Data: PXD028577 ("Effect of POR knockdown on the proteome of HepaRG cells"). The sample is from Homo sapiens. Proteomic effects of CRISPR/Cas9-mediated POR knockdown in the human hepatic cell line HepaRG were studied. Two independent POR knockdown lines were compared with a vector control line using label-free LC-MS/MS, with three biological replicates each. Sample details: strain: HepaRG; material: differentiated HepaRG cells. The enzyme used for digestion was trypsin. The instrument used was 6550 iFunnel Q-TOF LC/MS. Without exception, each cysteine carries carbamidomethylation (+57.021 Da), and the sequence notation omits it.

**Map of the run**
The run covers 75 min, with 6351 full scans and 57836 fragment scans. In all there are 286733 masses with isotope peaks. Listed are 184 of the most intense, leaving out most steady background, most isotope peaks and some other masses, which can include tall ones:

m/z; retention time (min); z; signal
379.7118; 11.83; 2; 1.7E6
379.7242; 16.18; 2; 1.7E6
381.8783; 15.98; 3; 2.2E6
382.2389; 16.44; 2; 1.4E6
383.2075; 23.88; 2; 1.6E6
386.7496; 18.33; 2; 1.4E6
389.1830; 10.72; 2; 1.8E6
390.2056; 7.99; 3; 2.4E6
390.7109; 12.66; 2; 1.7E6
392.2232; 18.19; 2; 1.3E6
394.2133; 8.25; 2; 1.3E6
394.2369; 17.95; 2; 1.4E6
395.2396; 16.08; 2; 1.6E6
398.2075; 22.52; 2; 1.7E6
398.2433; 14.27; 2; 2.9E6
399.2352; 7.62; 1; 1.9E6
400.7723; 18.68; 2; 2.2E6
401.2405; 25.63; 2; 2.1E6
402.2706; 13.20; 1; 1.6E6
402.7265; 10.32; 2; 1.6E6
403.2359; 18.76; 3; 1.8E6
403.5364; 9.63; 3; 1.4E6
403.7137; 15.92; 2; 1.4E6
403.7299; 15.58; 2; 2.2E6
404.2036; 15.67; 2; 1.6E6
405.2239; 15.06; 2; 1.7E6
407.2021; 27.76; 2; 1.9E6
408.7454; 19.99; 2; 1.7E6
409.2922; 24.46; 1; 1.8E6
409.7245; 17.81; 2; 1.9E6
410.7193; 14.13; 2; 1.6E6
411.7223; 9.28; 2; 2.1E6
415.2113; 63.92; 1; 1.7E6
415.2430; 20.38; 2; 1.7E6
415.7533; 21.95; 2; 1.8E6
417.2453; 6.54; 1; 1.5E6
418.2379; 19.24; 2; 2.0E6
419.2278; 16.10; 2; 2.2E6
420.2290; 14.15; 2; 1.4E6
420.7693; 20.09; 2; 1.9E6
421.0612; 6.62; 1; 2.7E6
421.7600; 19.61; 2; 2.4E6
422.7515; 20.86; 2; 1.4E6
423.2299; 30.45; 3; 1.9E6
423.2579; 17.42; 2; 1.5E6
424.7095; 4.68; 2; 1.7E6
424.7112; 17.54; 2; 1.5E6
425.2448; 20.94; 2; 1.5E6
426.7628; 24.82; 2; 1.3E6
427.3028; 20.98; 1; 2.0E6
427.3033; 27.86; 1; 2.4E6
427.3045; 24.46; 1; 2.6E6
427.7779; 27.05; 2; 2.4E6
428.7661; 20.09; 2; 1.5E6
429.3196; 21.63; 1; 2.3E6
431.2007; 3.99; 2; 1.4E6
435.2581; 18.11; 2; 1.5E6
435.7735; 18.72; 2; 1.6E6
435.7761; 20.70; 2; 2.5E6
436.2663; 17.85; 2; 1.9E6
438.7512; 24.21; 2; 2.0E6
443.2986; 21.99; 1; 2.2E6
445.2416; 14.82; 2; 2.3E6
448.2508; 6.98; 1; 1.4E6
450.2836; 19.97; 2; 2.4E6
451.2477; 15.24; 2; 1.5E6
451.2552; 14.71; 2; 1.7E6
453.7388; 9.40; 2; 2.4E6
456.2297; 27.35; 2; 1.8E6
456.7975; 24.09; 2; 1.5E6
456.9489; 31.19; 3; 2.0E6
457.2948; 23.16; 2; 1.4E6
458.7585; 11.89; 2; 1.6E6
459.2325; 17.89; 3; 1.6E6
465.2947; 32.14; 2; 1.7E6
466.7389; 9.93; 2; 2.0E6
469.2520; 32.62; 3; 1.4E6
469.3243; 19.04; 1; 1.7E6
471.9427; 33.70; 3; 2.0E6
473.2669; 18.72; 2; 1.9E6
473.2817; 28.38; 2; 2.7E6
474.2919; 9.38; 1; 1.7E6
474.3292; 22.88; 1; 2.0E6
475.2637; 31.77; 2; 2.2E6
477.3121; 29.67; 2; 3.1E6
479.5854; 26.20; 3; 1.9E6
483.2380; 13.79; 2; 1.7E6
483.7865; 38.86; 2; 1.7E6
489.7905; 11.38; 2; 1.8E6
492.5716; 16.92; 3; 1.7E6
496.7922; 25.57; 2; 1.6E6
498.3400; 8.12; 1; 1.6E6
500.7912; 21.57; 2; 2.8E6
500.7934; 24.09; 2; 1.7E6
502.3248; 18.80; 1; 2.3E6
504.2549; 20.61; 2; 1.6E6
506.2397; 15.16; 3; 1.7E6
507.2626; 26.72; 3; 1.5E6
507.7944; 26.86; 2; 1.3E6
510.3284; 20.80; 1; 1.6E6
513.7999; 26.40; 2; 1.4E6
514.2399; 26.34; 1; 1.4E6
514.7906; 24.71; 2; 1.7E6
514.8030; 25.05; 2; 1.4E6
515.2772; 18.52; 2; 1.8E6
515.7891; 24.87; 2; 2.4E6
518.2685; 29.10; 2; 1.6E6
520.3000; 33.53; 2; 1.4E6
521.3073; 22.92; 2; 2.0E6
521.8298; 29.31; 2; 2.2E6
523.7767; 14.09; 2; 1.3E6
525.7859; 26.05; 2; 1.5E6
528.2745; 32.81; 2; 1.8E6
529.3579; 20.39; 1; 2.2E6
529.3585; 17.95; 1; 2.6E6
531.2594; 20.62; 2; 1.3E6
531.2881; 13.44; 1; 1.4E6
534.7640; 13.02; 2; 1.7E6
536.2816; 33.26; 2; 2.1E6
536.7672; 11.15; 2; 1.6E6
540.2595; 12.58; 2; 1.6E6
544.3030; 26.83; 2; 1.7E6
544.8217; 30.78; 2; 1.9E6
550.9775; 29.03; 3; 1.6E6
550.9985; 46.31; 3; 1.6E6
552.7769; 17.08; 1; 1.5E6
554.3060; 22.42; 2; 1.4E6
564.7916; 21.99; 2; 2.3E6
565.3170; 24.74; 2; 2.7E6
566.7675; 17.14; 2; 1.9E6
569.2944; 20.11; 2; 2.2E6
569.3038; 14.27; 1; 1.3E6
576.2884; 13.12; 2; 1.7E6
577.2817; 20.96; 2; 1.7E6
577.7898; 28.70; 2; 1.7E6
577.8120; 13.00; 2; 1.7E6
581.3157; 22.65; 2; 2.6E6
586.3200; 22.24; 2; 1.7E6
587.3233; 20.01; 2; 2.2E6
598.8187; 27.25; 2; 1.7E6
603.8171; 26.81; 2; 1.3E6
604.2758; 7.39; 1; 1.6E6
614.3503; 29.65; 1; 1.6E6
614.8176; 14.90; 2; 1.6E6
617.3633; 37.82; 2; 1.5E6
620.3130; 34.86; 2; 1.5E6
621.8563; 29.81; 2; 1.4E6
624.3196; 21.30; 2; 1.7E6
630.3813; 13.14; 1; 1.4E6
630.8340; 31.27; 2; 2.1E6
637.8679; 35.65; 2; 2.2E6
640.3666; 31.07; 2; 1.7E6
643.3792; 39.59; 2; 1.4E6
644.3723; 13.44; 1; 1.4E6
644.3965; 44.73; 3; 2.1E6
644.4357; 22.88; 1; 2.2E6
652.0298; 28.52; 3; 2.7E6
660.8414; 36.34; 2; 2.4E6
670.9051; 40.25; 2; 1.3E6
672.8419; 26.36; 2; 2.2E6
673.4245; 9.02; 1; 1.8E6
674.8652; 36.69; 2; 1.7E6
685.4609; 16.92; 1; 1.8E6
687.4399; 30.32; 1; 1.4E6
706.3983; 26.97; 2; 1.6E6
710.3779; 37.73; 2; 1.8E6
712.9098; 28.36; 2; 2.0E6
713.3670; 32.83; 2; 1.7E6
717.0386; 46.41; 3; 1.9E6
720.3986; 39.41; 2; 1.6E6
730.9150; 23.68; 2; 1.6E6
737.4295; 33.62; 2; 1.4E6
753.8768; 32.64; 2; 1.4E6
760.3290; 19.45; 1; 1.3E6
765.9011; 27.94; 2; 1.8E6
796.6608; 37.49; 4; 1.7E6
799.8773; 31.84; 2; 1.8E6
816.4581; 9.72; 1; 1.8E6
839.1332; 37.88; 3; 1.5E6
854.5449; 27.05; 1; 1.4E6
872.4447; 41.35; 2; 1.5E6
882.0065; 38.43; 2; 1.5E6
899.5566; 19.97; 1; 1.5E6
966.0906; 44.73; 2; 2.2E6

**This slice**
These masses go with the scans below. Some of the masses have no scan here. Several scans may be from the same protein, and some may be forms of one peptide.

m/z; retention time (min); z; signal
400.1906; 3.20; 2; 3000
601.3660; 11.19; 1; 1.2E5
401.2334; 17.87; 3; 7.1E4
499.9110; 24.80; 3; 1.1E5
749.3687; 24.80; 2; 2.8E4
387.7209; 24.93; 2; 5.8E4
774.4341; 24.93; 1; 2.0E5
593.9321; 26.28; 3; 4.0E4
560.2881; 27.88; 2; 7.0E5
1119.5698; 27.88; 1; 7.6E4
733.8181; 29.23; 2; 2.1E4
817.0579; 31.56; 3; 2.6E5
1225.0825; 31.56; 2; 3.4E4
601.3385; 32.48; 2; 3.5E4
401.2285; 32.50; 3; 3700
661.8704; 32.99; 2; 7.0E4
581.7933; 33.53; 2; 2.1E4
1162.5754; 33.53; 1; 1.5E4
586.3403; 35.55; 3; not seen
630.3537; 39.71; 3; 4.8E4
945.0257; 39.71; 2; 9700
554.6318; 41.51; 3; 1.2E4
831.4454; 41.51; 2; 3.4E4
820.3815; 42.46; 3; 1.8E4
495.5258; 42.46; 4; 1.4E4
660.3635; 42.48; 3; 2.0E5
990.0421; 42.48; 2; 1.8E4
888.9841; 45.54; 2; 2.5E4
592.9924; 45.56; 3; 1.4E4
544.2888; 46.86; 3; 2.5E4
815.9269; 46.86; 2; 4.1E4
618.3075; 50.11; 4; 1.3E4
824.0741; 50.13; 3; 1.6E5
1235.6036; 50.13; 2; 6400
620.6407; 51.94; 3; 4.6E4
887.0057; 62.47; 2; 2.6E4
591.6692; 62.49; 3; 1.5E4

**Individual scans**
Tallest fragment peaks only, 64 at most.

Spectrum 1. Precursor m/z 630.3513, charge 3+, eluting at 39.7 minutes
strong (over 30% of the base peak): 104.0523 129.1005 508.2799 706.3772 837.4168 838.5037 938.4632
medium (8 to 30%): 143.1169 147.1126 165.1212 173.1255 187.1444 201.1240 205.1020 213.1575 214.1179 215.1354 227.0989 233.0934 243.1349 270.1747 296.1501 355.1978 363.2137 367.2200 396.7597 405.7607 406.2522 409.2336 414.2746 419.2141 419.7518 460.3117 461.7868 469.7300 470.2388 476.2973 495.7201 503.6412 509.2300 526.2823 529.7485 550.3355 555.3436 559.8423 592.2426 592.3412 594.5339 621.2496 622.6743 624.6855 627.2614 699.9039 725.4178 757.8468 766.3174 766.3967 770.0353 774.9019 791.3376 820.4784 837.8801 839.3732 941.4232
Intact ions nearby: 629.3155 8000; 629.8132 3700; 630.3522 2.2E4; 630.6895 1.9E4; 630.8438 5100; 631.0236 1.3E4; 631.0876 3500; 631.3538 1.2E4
Candidate peptides:
1. VKIPEGTILTMDMLTVK | 98%
Marked peaks:
imm M: 104.0523
y1-H2O: 129.1005
y1: 147.1126
b7(2+): 363.2137
y7(2+): 419.2141
b8(2+): 419.7518
y4: 460.3117
y8(2+): 469.7300
b9(2+): 476.2973
y9(2+): 526.2823
b11(2+): 592.3412
prec-NH3(3+): 624.6855
y6: 706.3772
b7: 725.4178
y14-NH3(2+): 766.3967
y14(2+): 774.9019
b8-H2O: 820.4784
y7: 837.4168
b8: 838.5037
y8: 938.4632

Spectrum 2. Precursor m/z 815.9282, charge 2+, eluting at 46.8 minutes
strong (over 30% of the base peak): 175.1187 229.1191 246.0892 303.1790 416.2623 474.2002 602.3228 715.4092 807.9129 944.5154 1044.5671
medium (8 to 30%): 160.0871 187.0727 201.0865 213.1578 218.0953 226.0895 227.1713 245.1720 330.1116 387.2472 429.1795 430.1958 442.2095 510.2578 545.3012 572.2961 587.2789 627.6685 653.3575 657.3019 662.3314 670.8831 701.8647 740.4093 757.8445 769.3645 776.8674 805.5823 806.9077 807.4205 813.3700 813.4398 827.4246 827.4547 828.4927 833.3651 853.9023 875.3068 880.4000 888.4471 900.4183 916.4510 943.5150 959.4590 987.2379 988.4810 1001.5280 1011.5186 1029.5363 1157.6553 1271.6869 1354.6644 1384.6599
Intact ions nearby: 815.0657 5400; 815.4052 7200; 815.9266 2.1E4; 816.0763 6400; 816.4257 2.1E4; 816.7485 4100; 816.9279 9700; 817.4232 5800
Candidate peptides:
1. IDMNLTDLLGELQR | 99%
Marked peaks:
y1: 175.1187
GE internal: 187.0727
MN-CO internal: 218.0953
b2: 229.1191
MN internal: 246.0892
y2: 303.1790
y3: 416.2623
b4: 474.2002
y4: 545.3012
b5: 587.2789
y5: 602.3228
y12(2+): 701.8647
y6: 715.4092
prec-H2O(2+): 806.9077
prec-NH3(2+): 807.4205
y7: 828.4927
a8: 888.4471
b8: 916.4510
y8: 943.5150
a9: 1001.5280
b9-H2O: 1011.5186
b9: 1029.5363
y9: 1044.5671
y10: 1157.6553
y11: 1271.6869

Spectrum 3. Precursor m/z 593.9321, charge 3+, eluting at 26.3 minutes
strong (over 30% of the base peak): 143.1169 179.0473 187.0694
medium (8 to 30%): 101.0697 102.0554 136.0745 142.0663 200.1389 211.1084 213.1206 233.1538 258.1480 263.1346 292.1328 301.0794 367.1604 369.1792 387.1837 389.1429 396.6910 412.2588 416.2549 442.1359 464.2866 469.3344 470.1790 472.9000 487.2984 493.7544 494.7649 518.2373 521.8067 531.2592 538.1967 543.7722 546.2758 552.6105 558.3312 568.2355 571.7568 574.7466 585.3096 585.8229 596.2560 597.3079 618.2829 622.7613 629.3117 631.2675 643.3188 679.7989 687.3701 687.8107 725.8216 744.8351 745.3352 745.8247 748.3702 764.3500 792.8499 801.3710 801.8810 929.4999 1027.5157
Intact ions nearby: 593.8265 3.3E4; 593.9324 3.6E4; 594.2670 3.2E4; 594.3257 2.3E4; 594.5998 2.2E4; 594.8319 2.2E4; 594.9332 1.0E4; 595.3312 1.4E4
Candidate peptides:
1. GEMSRPGEVCSALNLC | 65%
Marked peaks:
imm E: 102.0554
y1: 179.0473
b2: 187.0694
y2: 292.1328
y3-NH3: 389.1429
b12-NH3(2+): 622.7613
b12(2+): 631.2675
b13(2+): 687.8107
b14(2+): 744.8351
b14(2+) iso1: 745.3352
b15-NH3(2+): 792.8499
b15(2+): 801.3710

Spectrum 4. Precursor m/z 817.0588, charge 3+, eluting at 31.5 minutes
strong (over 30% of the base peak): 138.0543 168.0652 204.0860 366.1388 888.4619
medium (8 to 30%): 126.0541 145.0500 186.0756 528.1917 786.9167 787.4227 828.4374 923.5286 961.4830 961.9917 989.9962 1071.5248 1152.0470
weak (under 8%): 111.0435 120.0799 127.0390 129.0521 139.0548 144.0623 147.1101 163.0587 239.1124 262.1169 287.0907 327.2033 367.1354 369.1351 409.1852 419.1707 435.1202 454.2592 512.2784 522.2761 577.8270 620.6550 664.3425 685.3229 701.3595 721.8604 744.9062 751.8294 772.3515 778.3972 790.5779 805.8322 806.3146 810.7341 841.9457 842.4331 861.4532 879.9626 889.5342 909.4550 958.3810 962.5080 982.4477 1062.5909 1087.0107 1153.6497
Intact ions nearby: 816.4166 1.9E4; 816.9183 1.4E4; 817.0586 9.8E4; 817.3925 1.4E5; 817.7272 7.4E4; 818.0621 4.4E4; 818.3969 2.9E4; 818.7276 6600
Candidate peptides:
1. TN[Glycan:HexNAc2Hex2Fuc1]STFVQALVEHVK | 90%
Marked peaks:
imm F: 120.0799
HexNAc fragment: 138.0543
y1: 147.1101
HexNAc-2H2O: 168.0652
HexNAc-H2O: 186.0756
HexNAc: 204.0860
HexHexNAc: 366.1388
y4: 512.2784
Hex2HexNAc: 528.1917
b12(2+): 664.3425
Y0(2+): 786.9167
Y0(2+) iso1: 787.4227
Y1(2+): 888.4619
y8: 923.5286
Y1+Fuc(2+): 961.4830
Y1+Fuc(2+) iso1: 961.9917
b9: 962.5080
Y2(2+): 989.9962
Y4(2+): 1152.0470

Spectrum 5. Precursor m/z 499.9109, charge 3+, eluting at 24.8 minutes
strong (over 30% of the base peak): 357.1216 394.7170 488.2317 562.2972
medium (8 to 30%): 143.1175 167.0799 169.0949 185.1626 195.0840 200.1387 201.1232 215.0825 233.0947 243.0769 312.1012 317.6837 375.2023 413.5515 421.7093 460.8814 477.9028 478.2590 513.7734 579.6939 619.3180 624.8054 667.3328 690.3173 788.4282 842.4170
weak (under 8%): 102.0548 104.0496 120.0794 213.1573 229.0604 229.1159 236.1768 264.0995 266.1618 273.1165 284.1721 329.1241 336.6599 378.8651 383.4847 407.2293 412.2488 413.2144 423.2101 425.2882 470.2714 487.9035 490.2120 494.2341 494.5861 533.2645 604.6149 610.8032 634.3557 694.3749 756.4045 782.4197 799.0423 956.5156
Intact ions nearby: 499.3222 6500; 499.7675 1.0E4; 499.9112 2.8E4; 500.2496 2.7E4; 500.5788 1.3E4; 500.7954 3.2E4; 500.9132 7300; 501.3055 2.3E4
Candidate peptides:
1. EMNPALGIDCLHK | 99%
Marked peaks:
a1: 102.0548
a2: 233.0947
b2-H2O: 243.0769
y2-H2O: 266.1618
y2: 284.1721
y5(2+): 336.6599
b3-H2O: 357.1216
y10(3+): 375.2023
y11(3+): 413.2144
y7(2+): 421.7093
y8(2+): 478.2590
prec-NH3(3+): 494.2341
y9(2+): 513.7734
y10(2+): 562.2972
y11-NH3(2+): 610.8032
y11(2+): 619.3180
y7: 842.4170

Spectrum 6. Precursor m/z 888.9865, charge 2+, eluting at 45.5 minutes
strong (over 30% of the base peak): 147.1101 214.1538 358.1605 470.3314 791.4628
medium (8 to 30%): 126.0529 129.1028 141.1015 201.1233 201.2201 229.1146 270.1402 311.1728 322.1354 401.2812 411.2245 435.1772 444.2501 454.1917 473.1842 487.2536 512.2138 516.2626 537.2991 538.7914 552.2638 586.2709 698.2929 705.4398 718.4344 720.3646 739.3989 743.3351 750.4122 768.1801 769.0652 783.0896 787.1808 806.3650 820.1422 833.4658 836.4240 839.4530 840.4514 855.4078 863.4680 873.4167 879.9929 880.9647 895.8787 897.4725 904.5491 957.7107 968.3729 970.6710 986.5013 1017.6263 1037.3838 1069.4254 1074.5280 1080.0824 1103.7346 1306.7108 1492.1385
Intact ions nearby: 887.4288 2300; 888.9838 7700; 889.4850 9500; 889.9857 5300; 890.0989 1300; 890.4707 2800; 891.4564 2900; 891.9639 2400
Candidate peptides:
1. IDEDTIVSSTGALSLKK | 90%
Marked peaks:
y1-H2O: 129.1028
y1: 147.1101
a2: 201.1233
b2: 229.1146
b3: 358.1605
b4: 473.1842
b8-H2O: 855.4078
b8: 873.4167
prec-H2O(2+): 879.9929
y9: 904.5491

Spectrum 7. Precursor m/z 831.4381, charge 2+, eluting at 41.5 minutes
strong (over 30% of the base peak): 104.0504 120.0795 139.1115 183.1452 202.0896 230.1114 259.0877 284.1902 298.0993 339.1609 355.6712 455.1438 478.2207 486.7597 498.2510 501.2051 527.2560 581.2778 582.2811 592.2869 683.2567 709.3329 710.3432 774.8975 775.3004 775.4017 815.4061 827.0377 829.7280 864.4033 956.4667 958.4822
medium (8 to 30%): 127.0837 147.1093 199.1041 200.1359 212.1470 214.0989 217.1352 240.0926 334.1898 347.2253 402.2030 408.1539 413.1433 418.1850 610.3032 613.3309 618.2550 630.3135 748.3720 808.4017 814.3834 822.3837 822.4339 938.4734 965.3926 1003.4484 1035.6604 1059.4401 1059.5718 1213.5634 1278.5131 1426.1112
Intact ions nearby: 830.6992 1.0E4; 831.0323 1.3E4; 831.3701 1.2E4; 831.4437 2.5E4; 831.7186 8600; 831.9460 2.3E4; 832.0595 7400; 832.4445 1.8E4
Relative to scan 1, this peptide measures about 227.17 Da lighter. The peaks in common include that scan's y8 and y14(2+). Moved by the same mass: scan 1's b7 to 498.2510 (b5 here).
Candidate peptides:
1. IPEGTILTMDMLTVK | 90%
Marked peaks:
imm M: 104.0504
y3: 347.2253
b5: 498.2510
y14(2+): 774.8975
y14(2+) iso1: 775.4017
prec-H2O(2+): 822.4339
y8: 938.4734

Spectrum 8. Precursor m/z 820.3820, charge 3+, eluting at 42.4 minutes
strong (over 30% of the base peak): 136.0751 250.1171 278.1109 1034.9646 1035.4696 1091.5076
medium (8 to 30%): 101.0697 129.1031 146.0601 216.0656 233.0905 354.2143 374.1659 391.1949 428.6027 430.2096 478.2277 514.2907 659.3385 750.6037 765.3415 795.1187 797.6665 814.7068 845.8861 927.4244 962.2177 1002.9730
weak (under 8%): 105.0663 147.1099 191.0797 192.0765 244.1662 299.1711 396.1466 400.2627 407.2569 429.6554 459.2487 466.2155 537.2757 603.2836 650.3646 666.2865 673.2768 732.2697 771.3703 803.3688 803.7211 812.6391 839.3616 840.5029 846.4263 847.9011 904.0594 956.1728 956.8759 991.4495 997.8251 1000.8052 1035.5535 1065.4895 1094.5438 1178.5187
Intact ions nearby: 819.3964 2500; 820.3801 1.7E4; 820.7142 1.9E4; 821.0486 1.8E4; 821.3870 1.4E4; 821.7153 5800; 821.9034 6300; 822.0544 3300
Candidate peptides:
1. NYISQYSEIAIQM[Oxidation]MMHMQPK | 45%
2. NYISQYSEIAIQMM[Oxidation]MHMQPK | 30%
3. NYISQYSEIAIQMMM[Oxidation]HMQPK | 5%
The fragments leave the site open.
Marked peaks (top candidate):
imm Q: 101.0697
y1-H2O: 129.1031
imm Y: 136.0751
y1: 147.1099
y2: 244.1662
a2: 250.1171
b2: 278.1109
y3-H2O: 354.2143
b3-NH3: 374.1659
b3: 391.1949
b4: 478.2277
y6: 771.3703
prec-NH3(3+): 814.7068
b7-NH3: 839.3616
y14(2+): 845.8861
y15(2+): 927.4244
y16(2+): 991.4495
y17-CH4SO(2+): 1002.9730
y17(2+): 1034.9646
b17-H2O(2+): 1035.4696
y18(2+): 1091.5076

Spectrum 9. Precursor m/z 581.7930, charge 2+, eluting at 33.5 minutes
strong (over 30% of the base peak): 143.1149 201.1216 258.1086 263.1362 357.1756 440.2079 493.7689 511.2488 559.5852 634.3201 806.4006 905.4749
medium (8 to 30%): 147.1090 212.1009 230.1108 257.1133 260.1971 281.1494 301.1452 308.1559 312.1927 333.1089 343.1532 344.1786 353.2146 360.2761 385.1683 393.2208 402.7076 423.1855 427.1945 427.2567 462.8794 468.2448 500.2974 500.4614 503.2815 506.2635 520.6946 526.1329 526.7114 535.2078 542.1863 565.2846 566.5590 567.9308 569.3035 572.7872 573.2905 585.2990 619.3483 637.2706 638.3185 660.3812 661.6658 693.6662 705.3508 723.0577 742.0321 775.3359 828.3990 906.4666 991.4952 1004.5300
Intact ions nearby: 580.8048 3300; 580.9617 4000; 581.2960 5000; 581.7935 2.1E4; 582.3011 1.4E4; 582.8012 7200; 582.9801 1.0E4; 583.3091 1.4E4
Candidate peptides:
1. [Carbamyl]-DVVTAAGDMLK | 90%
Marked peaks:
a2: 230.1108
b2: 258.1086
y2: 260.1971
y7-H2O(2+): 344.1786
b3: 357.1756
b4-H2O: 440.2079
y10-H2O(2+): 493.7689
y4: 506.2635
b5-H2O: 511.2488
prec-H2O(2+): 572.7872
prec-H2O(2+) iso1: 573.2905
y6: 634.3201
y7: 705.3508
y8: 806.4006
y9: 905.4749
y10: 1004.5300

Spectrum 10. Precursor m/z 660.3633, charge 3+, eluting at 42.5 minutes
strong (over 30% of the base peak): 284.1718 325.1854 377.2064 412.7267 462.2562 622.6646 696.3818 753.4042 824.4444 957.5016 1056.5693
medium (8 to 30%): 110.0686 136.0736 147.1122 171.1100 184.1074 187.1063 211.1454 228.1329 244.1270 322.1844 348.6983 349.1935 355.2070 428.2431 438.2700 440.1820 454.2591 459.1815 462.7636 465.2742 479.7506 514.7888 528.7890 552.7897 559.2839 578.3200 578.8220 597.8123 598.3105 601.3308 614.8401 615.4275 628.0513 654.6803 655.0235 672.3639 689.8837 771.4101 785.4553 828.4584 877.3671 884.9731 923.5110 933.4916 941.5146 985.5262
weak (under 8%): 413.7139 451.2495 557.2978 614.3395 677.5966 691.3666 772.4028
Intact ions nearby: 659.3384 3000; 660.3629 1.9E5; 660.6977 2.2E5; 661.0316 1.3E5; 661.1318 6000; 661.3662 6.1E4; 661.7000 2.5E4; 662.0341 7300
Candidate peptides:
1. IPNIYAIGDVVAGPMLAHK | 99%
Marked peaks:
imm H: 110.0686
imm Y: 136.0736
y1: 147.1122
b2: 211.1454
NI internal: 228.1329
y2: 284.1718
LAH internal: 322.1844
b3: 325.1854
y6(2+): 348.6983
y3: 355.2070
y7(2+): 377.2064
y8(2+): 412.7267
b4: 438.2700
y9(2+): 462.2562
PNIYA internal: 559.2839
y12(2+): 597.8123
y12(2+) iso1: 598.3105
b5: 601.3308
y18(3+): 622.6646
prec-NH3(3+): 654.6803
b6: 672.3639
y14(2+): 689.8837
y6: 696.3818
y7: 753.4042
y15(2+): 771.4101
b7: 785.4553
y8: 824.4444
y17(2+): 884.9731
y9: 923.5110
y18(2+): 933.4916
b9: 957.5016
b10: 1056.5693

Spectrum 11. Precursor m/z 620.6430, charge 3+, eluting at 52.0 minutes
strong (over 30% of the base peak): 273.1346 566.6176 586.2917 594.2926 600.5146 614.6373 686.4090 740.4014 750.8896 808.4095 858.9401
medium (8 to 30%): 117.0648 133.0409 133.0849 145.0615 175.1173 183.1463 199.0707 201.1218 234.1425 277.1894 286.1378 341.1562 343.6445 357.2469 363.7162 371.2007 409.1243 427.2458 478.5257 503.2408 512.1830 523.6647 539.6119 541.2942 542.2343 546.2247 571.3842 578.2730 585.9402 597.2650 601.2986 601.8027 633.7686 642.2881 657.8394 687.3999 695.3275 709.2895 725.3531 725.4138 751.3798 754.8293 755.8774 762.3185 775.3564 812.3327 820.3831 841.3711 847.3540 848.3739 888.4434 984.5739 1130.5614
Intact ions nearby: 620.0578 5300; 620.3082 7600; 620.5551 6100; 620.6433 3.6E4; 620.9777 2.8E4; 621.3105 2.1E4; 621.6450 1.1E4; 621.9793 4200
Candidate peptides:
1. SGTNWLAEILCLMHSK | 99%
Marked peaks:
a2: 117.0648
imm C(cam): 133.0409
b2: 145.0615
y2: 234.1425
y3: 371.2007
b5: 546.2247
y10(2+): 601.2986
prec-H2O(3+): 614.6373
b6-NH3: 642.2881
y11(2+): 657.8394
y12(2+): 750.8896
y6: 775.3564
b8-H2O: 841.3711
y7: 888.4434
y9: 1130.5614

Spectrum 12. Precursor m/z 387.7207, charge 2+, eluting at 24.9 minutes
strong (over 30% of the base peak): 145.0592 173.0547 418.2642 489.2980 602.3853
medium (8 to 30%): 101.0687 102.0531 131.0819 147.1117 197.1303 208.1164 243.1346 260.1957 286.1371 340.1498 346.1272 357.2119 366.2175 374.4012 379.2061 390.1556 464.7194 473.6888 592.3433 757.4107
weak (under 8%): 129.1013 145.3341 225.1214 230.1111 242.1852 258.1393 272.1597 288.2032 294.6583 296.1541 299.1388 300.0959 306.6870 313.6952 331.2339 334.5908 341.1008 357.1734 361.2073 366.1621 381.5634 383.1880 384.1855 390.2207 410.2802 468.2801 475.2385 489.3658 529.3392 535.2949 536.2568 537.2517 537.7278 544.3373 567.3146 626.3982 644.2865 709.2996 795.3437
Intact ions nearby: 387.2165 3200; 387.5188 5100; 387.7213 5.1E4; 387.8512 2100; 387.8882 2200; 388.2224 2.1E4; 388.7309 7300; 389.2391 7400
Candidate peptides:
1. GDIQTLK | 85%
Marked peaks:
imm Q: 101.0687
y1-H2O: 129.1013
a2: 145.0592
y1: 147.1117
b2: 173.0547
QT internal: 230.1111
y2-H2O: 242.1852
a3: 258.1393
y2: 260.1957
b3: 286.1371
DIQ internal: 357.1734
prec-NH3(2+): 379.2061
y4: 489.2980
y5: 602.3853

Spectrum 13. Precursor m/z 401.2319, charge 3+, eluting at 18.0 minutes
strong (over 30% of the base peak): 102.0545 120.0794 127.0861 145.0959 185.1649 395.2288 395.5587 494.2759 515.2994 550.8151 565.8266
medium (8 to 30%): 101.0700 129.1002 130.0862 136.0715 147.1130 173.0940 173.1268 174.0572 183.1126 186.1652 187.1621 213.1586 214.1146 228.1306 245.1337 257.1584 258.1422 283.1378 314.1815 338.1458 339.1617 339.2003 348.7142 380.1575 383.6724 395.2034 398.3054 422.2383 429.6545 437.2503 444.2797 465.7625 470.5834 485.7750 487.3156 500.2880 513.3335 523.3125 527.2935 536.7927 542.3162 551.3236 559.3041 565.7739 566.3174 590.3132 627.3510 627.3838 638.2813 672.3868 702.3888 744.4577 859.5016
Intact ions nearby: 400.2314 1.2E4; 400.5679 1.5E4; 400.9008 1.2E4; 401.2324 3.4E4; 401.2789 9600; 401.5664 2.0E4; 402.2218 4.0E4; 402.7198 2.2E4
Candidate peptides:
1. ATVNLLGEEKK | 95%
Marked peaks:
imm E: 102.0545
y1-NH3: 130.0862
a2: 145.0959
y1: 147.1130
b2: 173.0940
y4-H2O(2+): 258.1422
prec-H2O(3+): 395.2288
prec-NH3(3+): 395.5587
y8(2+): 465.7625
y9(2+): 515.2994
y10(2+): 565.8266
y5: 590.3132

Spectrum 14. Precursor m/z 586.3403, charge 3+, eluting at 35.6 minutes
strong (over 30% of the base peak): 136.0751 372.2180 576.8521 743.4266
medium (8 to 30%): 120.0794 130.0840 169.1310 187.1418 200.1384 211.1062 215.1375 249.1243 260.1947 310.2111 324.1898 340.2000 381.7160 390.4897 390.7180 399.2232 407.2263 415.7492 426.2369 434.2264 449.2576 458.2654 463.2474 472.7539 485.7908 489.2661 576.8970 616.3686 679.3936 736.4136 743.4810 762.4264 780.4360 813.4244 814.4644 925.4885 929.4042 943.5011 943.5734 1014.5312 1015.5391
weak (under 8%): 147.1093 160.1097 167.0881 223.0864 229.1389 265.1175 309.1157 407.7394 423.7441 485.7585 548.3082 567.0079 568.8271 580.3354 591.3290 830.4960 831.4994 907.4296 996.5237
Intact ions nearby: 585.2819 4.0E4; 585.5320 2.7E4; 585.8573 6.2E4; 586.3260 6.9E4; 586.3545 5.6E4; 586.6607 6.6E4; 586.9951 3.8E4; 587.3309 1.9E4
Candidate peptides: no confident match

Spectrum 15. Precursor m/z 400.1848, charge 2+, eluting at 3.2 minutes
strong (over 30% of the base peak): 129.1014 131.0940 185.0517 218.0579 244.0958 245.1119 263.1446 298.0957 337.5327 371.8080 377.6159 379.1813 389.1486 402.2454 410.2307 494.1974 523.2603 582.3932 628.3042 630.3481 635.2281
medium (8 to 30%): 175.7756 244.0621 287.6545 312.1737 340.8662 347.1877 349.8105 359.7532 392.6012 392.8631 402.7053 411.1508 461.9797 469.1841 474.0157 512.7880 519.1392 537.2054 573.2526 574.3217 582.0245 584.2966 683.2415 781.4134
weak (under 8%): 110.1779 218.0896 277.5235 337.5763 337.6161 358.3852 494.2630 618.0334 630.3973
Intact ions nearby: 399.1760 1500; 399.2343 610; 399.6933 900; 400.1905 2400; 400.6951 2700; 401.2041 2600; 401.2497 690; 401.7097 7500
Candidate peptides: no confident match

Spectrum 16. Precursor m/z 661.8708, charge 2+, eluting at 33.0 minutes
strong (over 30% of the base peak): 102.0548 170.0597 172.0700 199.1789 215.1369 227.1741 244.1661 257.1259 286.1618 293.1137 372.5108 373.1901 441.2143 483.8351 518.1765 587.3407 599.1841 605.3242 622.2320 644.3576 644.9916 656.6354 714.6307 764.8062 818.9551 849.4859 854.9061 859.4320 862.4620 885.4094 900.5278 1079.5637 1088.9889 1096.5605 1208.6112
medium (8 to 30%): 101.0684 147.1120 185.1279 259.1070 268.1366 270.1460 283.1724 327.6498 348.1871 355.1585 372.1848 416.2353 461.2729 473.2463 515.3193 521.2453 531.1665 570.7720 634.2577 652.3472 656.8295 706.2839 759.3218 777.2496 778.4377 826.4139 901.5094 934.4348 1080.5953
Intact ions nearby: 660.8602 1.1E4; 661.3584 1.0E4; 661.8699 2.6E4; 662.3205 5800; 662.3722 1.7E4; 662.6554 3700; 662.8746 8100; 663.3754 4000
Candidate peptides:
1. LLYAFAEATVPK | 99%
Marked peaks:
imm E: 102.0548
y1: 147.1120
a2: 199.1789
b2: 227.1741
y2: 244.1661
LYA internal: 348.1871
b4: 461.2729
y5: 515.3193
y11(2+): 605.3242
y6: 644.3576
y8: 862.4620
b10: 1079.5637
y10: 1096.5605

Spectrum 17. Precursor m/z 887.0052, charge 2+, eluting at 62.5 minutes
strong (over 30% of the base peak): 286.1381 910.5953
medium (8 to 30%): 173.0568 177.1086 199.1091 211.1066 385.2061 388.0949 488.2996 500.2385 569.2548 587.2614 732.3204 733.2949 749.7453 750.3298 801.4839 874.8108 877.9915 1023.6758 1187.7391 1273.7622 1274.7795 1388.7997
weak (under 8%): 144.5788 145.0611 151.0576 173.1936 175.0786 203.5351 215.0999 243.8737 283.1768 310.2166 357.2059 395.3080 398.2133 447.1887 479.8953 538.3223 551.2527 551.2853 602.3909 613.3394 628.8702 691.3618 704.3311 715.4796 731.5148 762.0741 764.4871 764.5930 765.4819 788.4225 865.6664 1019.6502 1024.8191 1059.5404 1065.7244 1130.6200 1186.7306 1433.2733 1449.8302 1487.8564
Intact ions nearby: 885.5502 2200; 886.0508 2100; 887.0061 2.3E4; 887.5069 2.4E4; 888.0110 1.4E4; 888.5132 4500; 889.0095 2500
Candidate peptides:
1. [Carbamyl]-EIVDSYLPVILDIIK | 90%
Marked peaks:
a1: 145.0611
b1: 173.0568
VD internal: 215.0999
b2: 286.1381
a3: 357.2059
b3: 385.2061
y4: 488.2996
b4: 500.2385
PVILD internal: 538.3223
b5-H2O: 569.2548
b5: 587.2614
y11-NH3(2+): 628.8702
b6-H2O: 732.3204
b6: 750.3298
prec-H2O(2+): 877.9915
y8: 910.5953
y9: 1023.6758
b9: 1059.5404
y10: 1186.7306
y11: 1273.7622
y12: 1388.7997
y13: 1487.8564

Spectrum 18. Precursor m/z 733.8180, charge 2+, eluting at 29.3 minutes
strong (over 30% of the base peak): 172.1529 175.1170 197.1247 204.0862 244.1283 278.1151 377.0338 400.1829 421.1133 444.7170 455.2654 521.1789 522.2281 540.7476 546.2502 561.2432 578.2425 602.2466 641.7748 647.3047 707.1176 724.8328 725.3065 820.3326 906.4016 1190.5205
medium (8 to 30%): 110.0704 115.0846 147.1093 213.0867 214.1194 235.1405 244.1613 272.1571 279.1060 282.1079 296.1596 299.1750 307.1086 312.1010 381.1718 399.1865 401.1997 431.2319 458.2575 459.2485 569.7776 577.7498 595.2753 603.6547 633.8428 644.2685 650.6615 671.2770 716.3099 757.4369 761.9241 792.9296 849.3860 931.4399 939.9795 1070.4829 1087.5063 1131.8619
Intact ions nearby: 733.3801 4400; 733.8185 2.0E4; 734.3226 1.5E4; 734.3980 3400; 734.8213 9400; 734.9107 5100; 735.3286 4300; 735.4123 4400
Candidate peptides:
1. DPSVFTPPSTCQM | 80%
Marked peaks:
b2: 213.0867
y2: 278.1151
b3-H2O: 282.1079
TPP internal: 296.1596
b4-H2O: 381.1718
b4: 399.1865
y3-NH3: 421.1133
y4-H2O: 521.1789
b5: 546.2502
b6: 647.3047
PPSTCQ internal: 671.2770
prec-NH3(2+): 725.3065
y7: 820.3326

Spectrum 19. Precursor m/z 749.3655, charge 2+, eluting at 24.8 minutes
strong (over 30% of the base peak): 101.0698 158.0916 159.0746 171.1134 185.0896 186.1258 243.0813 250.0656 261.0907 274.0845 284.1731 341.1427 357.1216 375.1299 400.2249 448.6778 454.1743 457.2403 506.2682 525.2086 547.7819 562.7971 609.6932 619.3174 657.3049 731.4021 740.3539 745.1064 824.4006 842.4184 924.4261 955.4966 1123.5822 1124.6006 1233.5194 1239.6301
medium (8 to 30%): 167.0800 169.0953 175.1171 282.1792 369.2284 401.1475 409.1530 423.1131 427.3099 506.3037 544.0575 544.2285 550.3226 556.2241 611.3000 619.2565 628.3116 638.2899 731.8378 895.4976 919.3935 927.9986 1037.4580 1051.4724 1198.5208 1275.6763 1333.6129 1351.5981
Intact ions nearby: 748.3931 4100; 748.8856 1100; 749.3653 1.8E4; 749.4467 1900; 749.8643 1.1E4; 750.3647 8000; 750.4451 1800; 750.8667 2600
The same neutral mass as scan 5, at another charge and at about the same time. The peaks in common include scan 5's y2, y7 and y11(2+).
Candidate peptides:
1. EMNPALGIDCLHK | 99%
Marked peaks:
b2-H2O: 243.0813
b2: 261.0907
PAL internal: 282.1792
y2: 284.1731
b3-H2O: 357.1216
b3: 375.1299
b4-H2O: 454.1743
b5-H2O: 525.2086
y11(2+): 619.3174
b6-H2O: 638.2899
prec-H2O(2+): 740.3539
y7-H2O: 824.4006
y7: 842.4184
b9-NH3: 924.4261
y8: 955.4966
y10: 1123.5822
b12-H2O: 1333.6129
b12: 1351.5981

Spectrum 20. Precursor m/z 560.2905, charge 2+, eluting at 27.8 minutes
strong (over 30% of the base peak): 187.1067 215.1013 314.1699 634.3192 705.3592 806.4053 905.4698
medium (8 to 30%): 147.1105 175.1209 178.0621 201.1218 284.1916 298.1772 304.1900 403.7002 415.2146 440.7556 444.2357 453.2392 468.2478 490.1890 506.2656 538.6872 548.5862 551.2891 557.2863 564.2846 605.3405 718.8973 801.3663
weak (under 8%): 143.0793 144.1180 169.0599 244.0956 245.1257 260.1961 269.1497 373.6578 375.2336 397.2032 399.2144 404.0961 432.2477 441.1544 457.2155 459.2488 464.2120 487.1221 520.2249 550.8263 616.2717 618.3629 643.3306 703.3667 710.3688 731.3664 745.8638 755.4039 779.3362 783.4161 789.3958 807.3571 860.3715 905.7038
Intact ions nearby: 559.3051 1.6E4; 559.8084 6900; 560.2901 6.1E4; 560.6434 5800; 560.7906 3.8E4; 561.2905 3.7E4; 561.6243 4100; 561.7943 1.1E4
Against scan 9, this peptide measures about 43.01 Da lighter. Recurring here: scan 9's y2, y4, y6, y7, y8 and y9. Shifted by that mass: scan 9's b2 to 215.1013, b3 to 314.1699.
Candidate peptides:
1. DVVTAAGDMLK | 99%
Marked peaks:
AA internal: 143.0793
y1: 147.1105
a2: 187.1067
VT internal: 201.1218
b2: 215.1013
y2: 260.1961
b3: 314.1699
b4-H2O: 397.2032
y8(2+): 403.7002
b4: 415.2146
y9-H2O(2+): 444.2357
y9(2+): 453.2392
b5-H2O: 468.2478
y4: 506.2656
prec-H2O(2+): 551.2891
b6: 557.2863
y6: 634.3192
y7: 705.3592
y8: 806.4053
b9: 860.3715
y9: 905.4698

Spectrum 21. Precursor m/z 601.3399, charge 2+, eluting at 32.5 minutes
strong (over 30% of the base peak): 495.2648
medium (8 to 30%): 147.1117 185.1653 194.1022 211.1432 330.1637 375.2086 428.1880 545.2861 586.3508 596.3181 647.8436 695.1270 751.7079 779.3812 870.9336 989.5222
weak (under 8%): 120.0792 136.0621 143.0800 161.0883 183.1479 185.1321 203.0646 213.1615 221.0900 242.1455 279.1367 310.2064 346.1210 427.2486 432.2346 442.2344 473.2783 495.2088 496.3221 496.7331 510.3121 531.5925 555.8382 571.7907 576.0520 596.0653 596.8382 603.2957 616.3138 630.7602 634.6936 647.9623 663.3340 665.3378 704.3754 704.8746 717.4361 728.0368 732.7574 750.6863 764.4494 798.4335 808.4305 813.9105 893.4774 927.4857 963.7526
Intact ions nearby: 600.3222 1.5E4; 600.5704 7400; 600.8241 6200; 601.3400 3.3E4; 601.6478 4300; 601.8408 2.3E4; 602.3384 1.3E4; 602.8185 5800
Candidate peptides:
1. VIPLYAPLCR | 99%
Marked peaks:
a2: 185.1653
b2: 213.1615
b3: 310.2064
y8(2+): 495.2648
y4: 545.2861
b5: 586.3508
y5: 616.3138
y6: 779.3812
y8: 989.5222

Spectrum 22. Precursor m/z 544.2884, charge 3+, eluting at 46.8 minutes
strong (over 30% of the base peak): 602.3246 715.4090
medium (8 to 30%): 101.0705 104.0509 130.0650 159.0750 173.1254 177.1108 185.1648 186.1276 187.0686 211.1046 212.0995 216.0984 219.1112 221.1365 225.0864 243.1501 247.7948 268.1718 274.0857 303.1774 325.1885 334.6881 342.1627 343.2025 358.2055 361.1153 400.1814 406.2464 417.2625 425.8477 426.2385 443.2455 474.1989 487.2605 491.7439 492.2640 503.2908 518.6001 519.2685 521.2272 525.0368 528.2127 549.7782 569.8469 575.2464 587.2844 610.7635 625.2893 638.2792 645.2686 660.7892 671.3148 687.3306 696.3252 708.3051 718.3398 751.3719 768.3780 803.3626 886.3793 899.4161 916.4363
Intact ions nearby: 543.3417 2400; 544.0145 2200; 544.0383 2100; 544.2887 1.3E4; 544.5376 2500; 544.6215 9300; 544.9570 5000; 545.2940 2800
The same neutral mass as scan 2, at another charge and at about the same time. Shared peaks include that scan's b4, b5, b8, y2, y5 and y6.
Candidate peptides:
1. IDMNLTDLLGELQR | 90%
Marked peaks:
imm Q: 101.0705
imm M: 104.0509
b2-H2O: 211.1046
y2: 303.1774
y6(2+): 358.2055
DMN internal: 361.1153
b4: 474.1989
b5: 587.2844
y5: 602.3246
b6-NH3: 671.3148
y6: 715.4090
b7: 803.3626
b8-NH3: 899.4161
b8: 916.4363

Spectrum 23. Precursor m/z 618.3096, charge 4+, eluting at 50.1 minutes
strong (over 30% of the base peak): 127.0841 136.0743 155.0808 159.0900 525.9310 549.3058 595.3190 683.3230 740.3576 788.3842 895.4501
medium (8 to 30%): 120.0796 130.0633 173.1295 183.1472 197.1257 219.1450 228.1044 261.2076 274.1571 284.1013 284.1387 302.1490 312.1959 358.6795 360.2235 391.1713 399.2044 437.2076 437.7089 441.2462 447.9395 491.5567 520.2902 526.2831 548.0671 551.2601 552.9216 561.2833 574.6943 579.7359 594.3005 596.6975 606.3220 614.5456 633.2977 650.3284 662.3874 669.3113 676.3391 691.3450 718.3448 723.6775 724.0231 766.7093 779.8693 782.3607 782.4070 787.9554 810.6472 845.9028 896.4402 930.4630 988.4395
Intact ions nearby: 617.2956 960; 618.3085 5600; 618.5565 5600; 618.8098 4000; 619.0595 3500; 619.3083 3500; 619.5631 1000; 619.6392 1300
Candidate peptides:
1. GPFPPVWNPITYLDHNNFWR | 90%
Marked peaks:
imm F: 120.0796
a2: 127.0841
imm Y: 136.0743
b2: 155.0808
imm W: 159.0900
a3: 274.1571
b3-H2O: 284.1387
b3: 302.1490
b4: 399.2044
y6(2+): 437.2076
FPPV internal: 441.2462
y12(3+): 525.9310
y8(2+): 551.2601
PPVWN internal: 594.3005
b6: 595.3190
y10(2+): 683.3230
y16(3+): 691.3450
y12-NH3(2+): 779.8693
y12(2+): 788.3842
b8: 895.4501
y7: 988.4395

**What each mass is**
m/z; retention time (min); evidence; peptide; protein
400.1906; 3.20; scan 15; unknown; -
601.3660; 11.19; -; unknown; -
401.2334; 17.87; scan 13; ATVNLLGEEKK; REEP5
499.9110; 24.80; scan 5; EMNPALGIDCLHK; CCT5
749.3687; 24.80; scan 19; EMNPALGIDCLHK; CCT5
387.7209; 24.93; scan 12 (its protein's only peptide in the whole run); GDIQTLK; SENP2 (rests on one peptide)
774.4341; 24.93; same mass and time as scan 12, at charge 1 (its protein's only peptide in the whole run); GDIQTLK; SENP2 (rests on one peptide)
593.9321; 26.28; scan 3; GEMSRPGEVCSALNLC (uncertain); PSAP, if the peptide is right
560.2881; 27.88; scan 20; DVVTAAGDMLK; PSAP
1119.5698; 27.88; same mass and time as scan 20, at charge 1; DVVTAAGDMLK; PSAP
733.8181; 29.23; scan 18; DPSVFTPPSTCQM (uncertain); EPDR1, if the peptide is right
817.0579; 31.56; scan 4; TN[Glycan:HexNAc2Hex2Fuc1]STFVQALVEHVK; PSAP
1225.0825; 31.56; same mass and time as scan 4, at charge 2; TN[Glycan:HexNAc2Hex2Fuc1]STFVQALVEHVK; PSAP
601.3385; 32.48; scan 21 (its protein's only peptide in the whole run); VIPLYAPLCR; ADH4 (rests on one peptide)
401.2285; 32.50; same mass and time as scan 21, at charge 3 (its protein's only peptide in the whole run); VIPLYAPLCR; ADH4 (rests on one peptide)
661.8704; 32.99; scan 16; LLYAFAEATVPK; PCCB
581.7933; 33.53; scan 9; [Carbamyl]-DVVTAAGDMLK; PSAP
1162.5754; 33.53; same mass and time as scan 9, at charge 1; [Carbamyl]-DVVTAAGDMLK; PSAP
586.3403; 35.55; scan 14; unknown; -
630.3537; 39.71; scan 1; VKIPEGTILTMDMLTVK; NANS
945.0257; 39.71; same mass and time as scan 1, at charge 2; VKIPEGTILTMDMLTVK; NANS
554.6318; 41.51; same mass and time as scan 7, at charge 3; IPEGTILTMDMLTVK; NANS
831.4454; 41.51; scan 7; IPEGTILTMDMLTVK; NANS
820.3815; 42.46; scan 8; NYISQYSEIAIQM[Oxidation]MMHMQPK (site uncertain); PSAP
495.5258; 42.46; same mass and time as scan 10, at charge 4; IPNIYAIGDVVAGPMLAHK; DLD
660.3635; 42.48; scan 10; IPNIYAIGDVVAGPMLAHK; DLD
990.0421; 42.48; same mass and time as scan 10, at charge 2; IPNIYAIGDVVAGPMLAHK; DLD
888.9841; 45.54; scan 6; IDEDTIVSSTGALSLKK; DLD
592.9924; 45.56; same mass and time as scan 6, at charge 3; IDEDTIVSSTGALSLKK; DLD
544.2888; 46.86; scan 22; IDMNLTDLLGELQR; SEC23A (or a close relative)
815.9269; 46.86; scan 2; IDMNLTDLLGELQR; SEC23A (or a close relative)
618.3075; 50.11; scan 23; GPFPPVWNPITYLDHNNFWR; MAOB
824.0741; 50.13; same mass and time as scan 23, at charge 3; GPFPPVWNPITYLDHNNFWR; MAOB
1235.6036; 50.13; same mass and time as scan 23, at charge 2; GPFPPVWNPITYLDHNNFWR; MAOB
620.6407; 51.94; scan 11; SGTNWLAEILCLMHSK; SULT2A1
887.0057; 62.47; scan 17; [Carbamyl]-EIVDSYLPVILDIIK; PSAP
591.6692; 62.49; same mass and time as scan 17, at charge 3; [Carbamyl]-EIVDSYLPVILDIIK; PSAP

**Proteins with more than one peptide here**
- Scans 1 and 7: 2 peptides of N-acetylneuraminate-9-phosphate synthase (NANS, Q9NR45). These scans cover residues 299-315 of its 359 residues.
- Scans 4, 8, 9, 17 and 20: 4 peptides of Prosaposin (PSAP, P07602). These scans cover residues 68-78, 108-122, 214-227 and 243-262 of its 524 residues. Scan 3 may belong here too.
- Scans 6 and 10: 2 peptides of Dihydrolipoyl dehydrogenase, mitochondrial (DLD, P09622). These scans cover residues 195-211 and 347-365 of its 509 residues.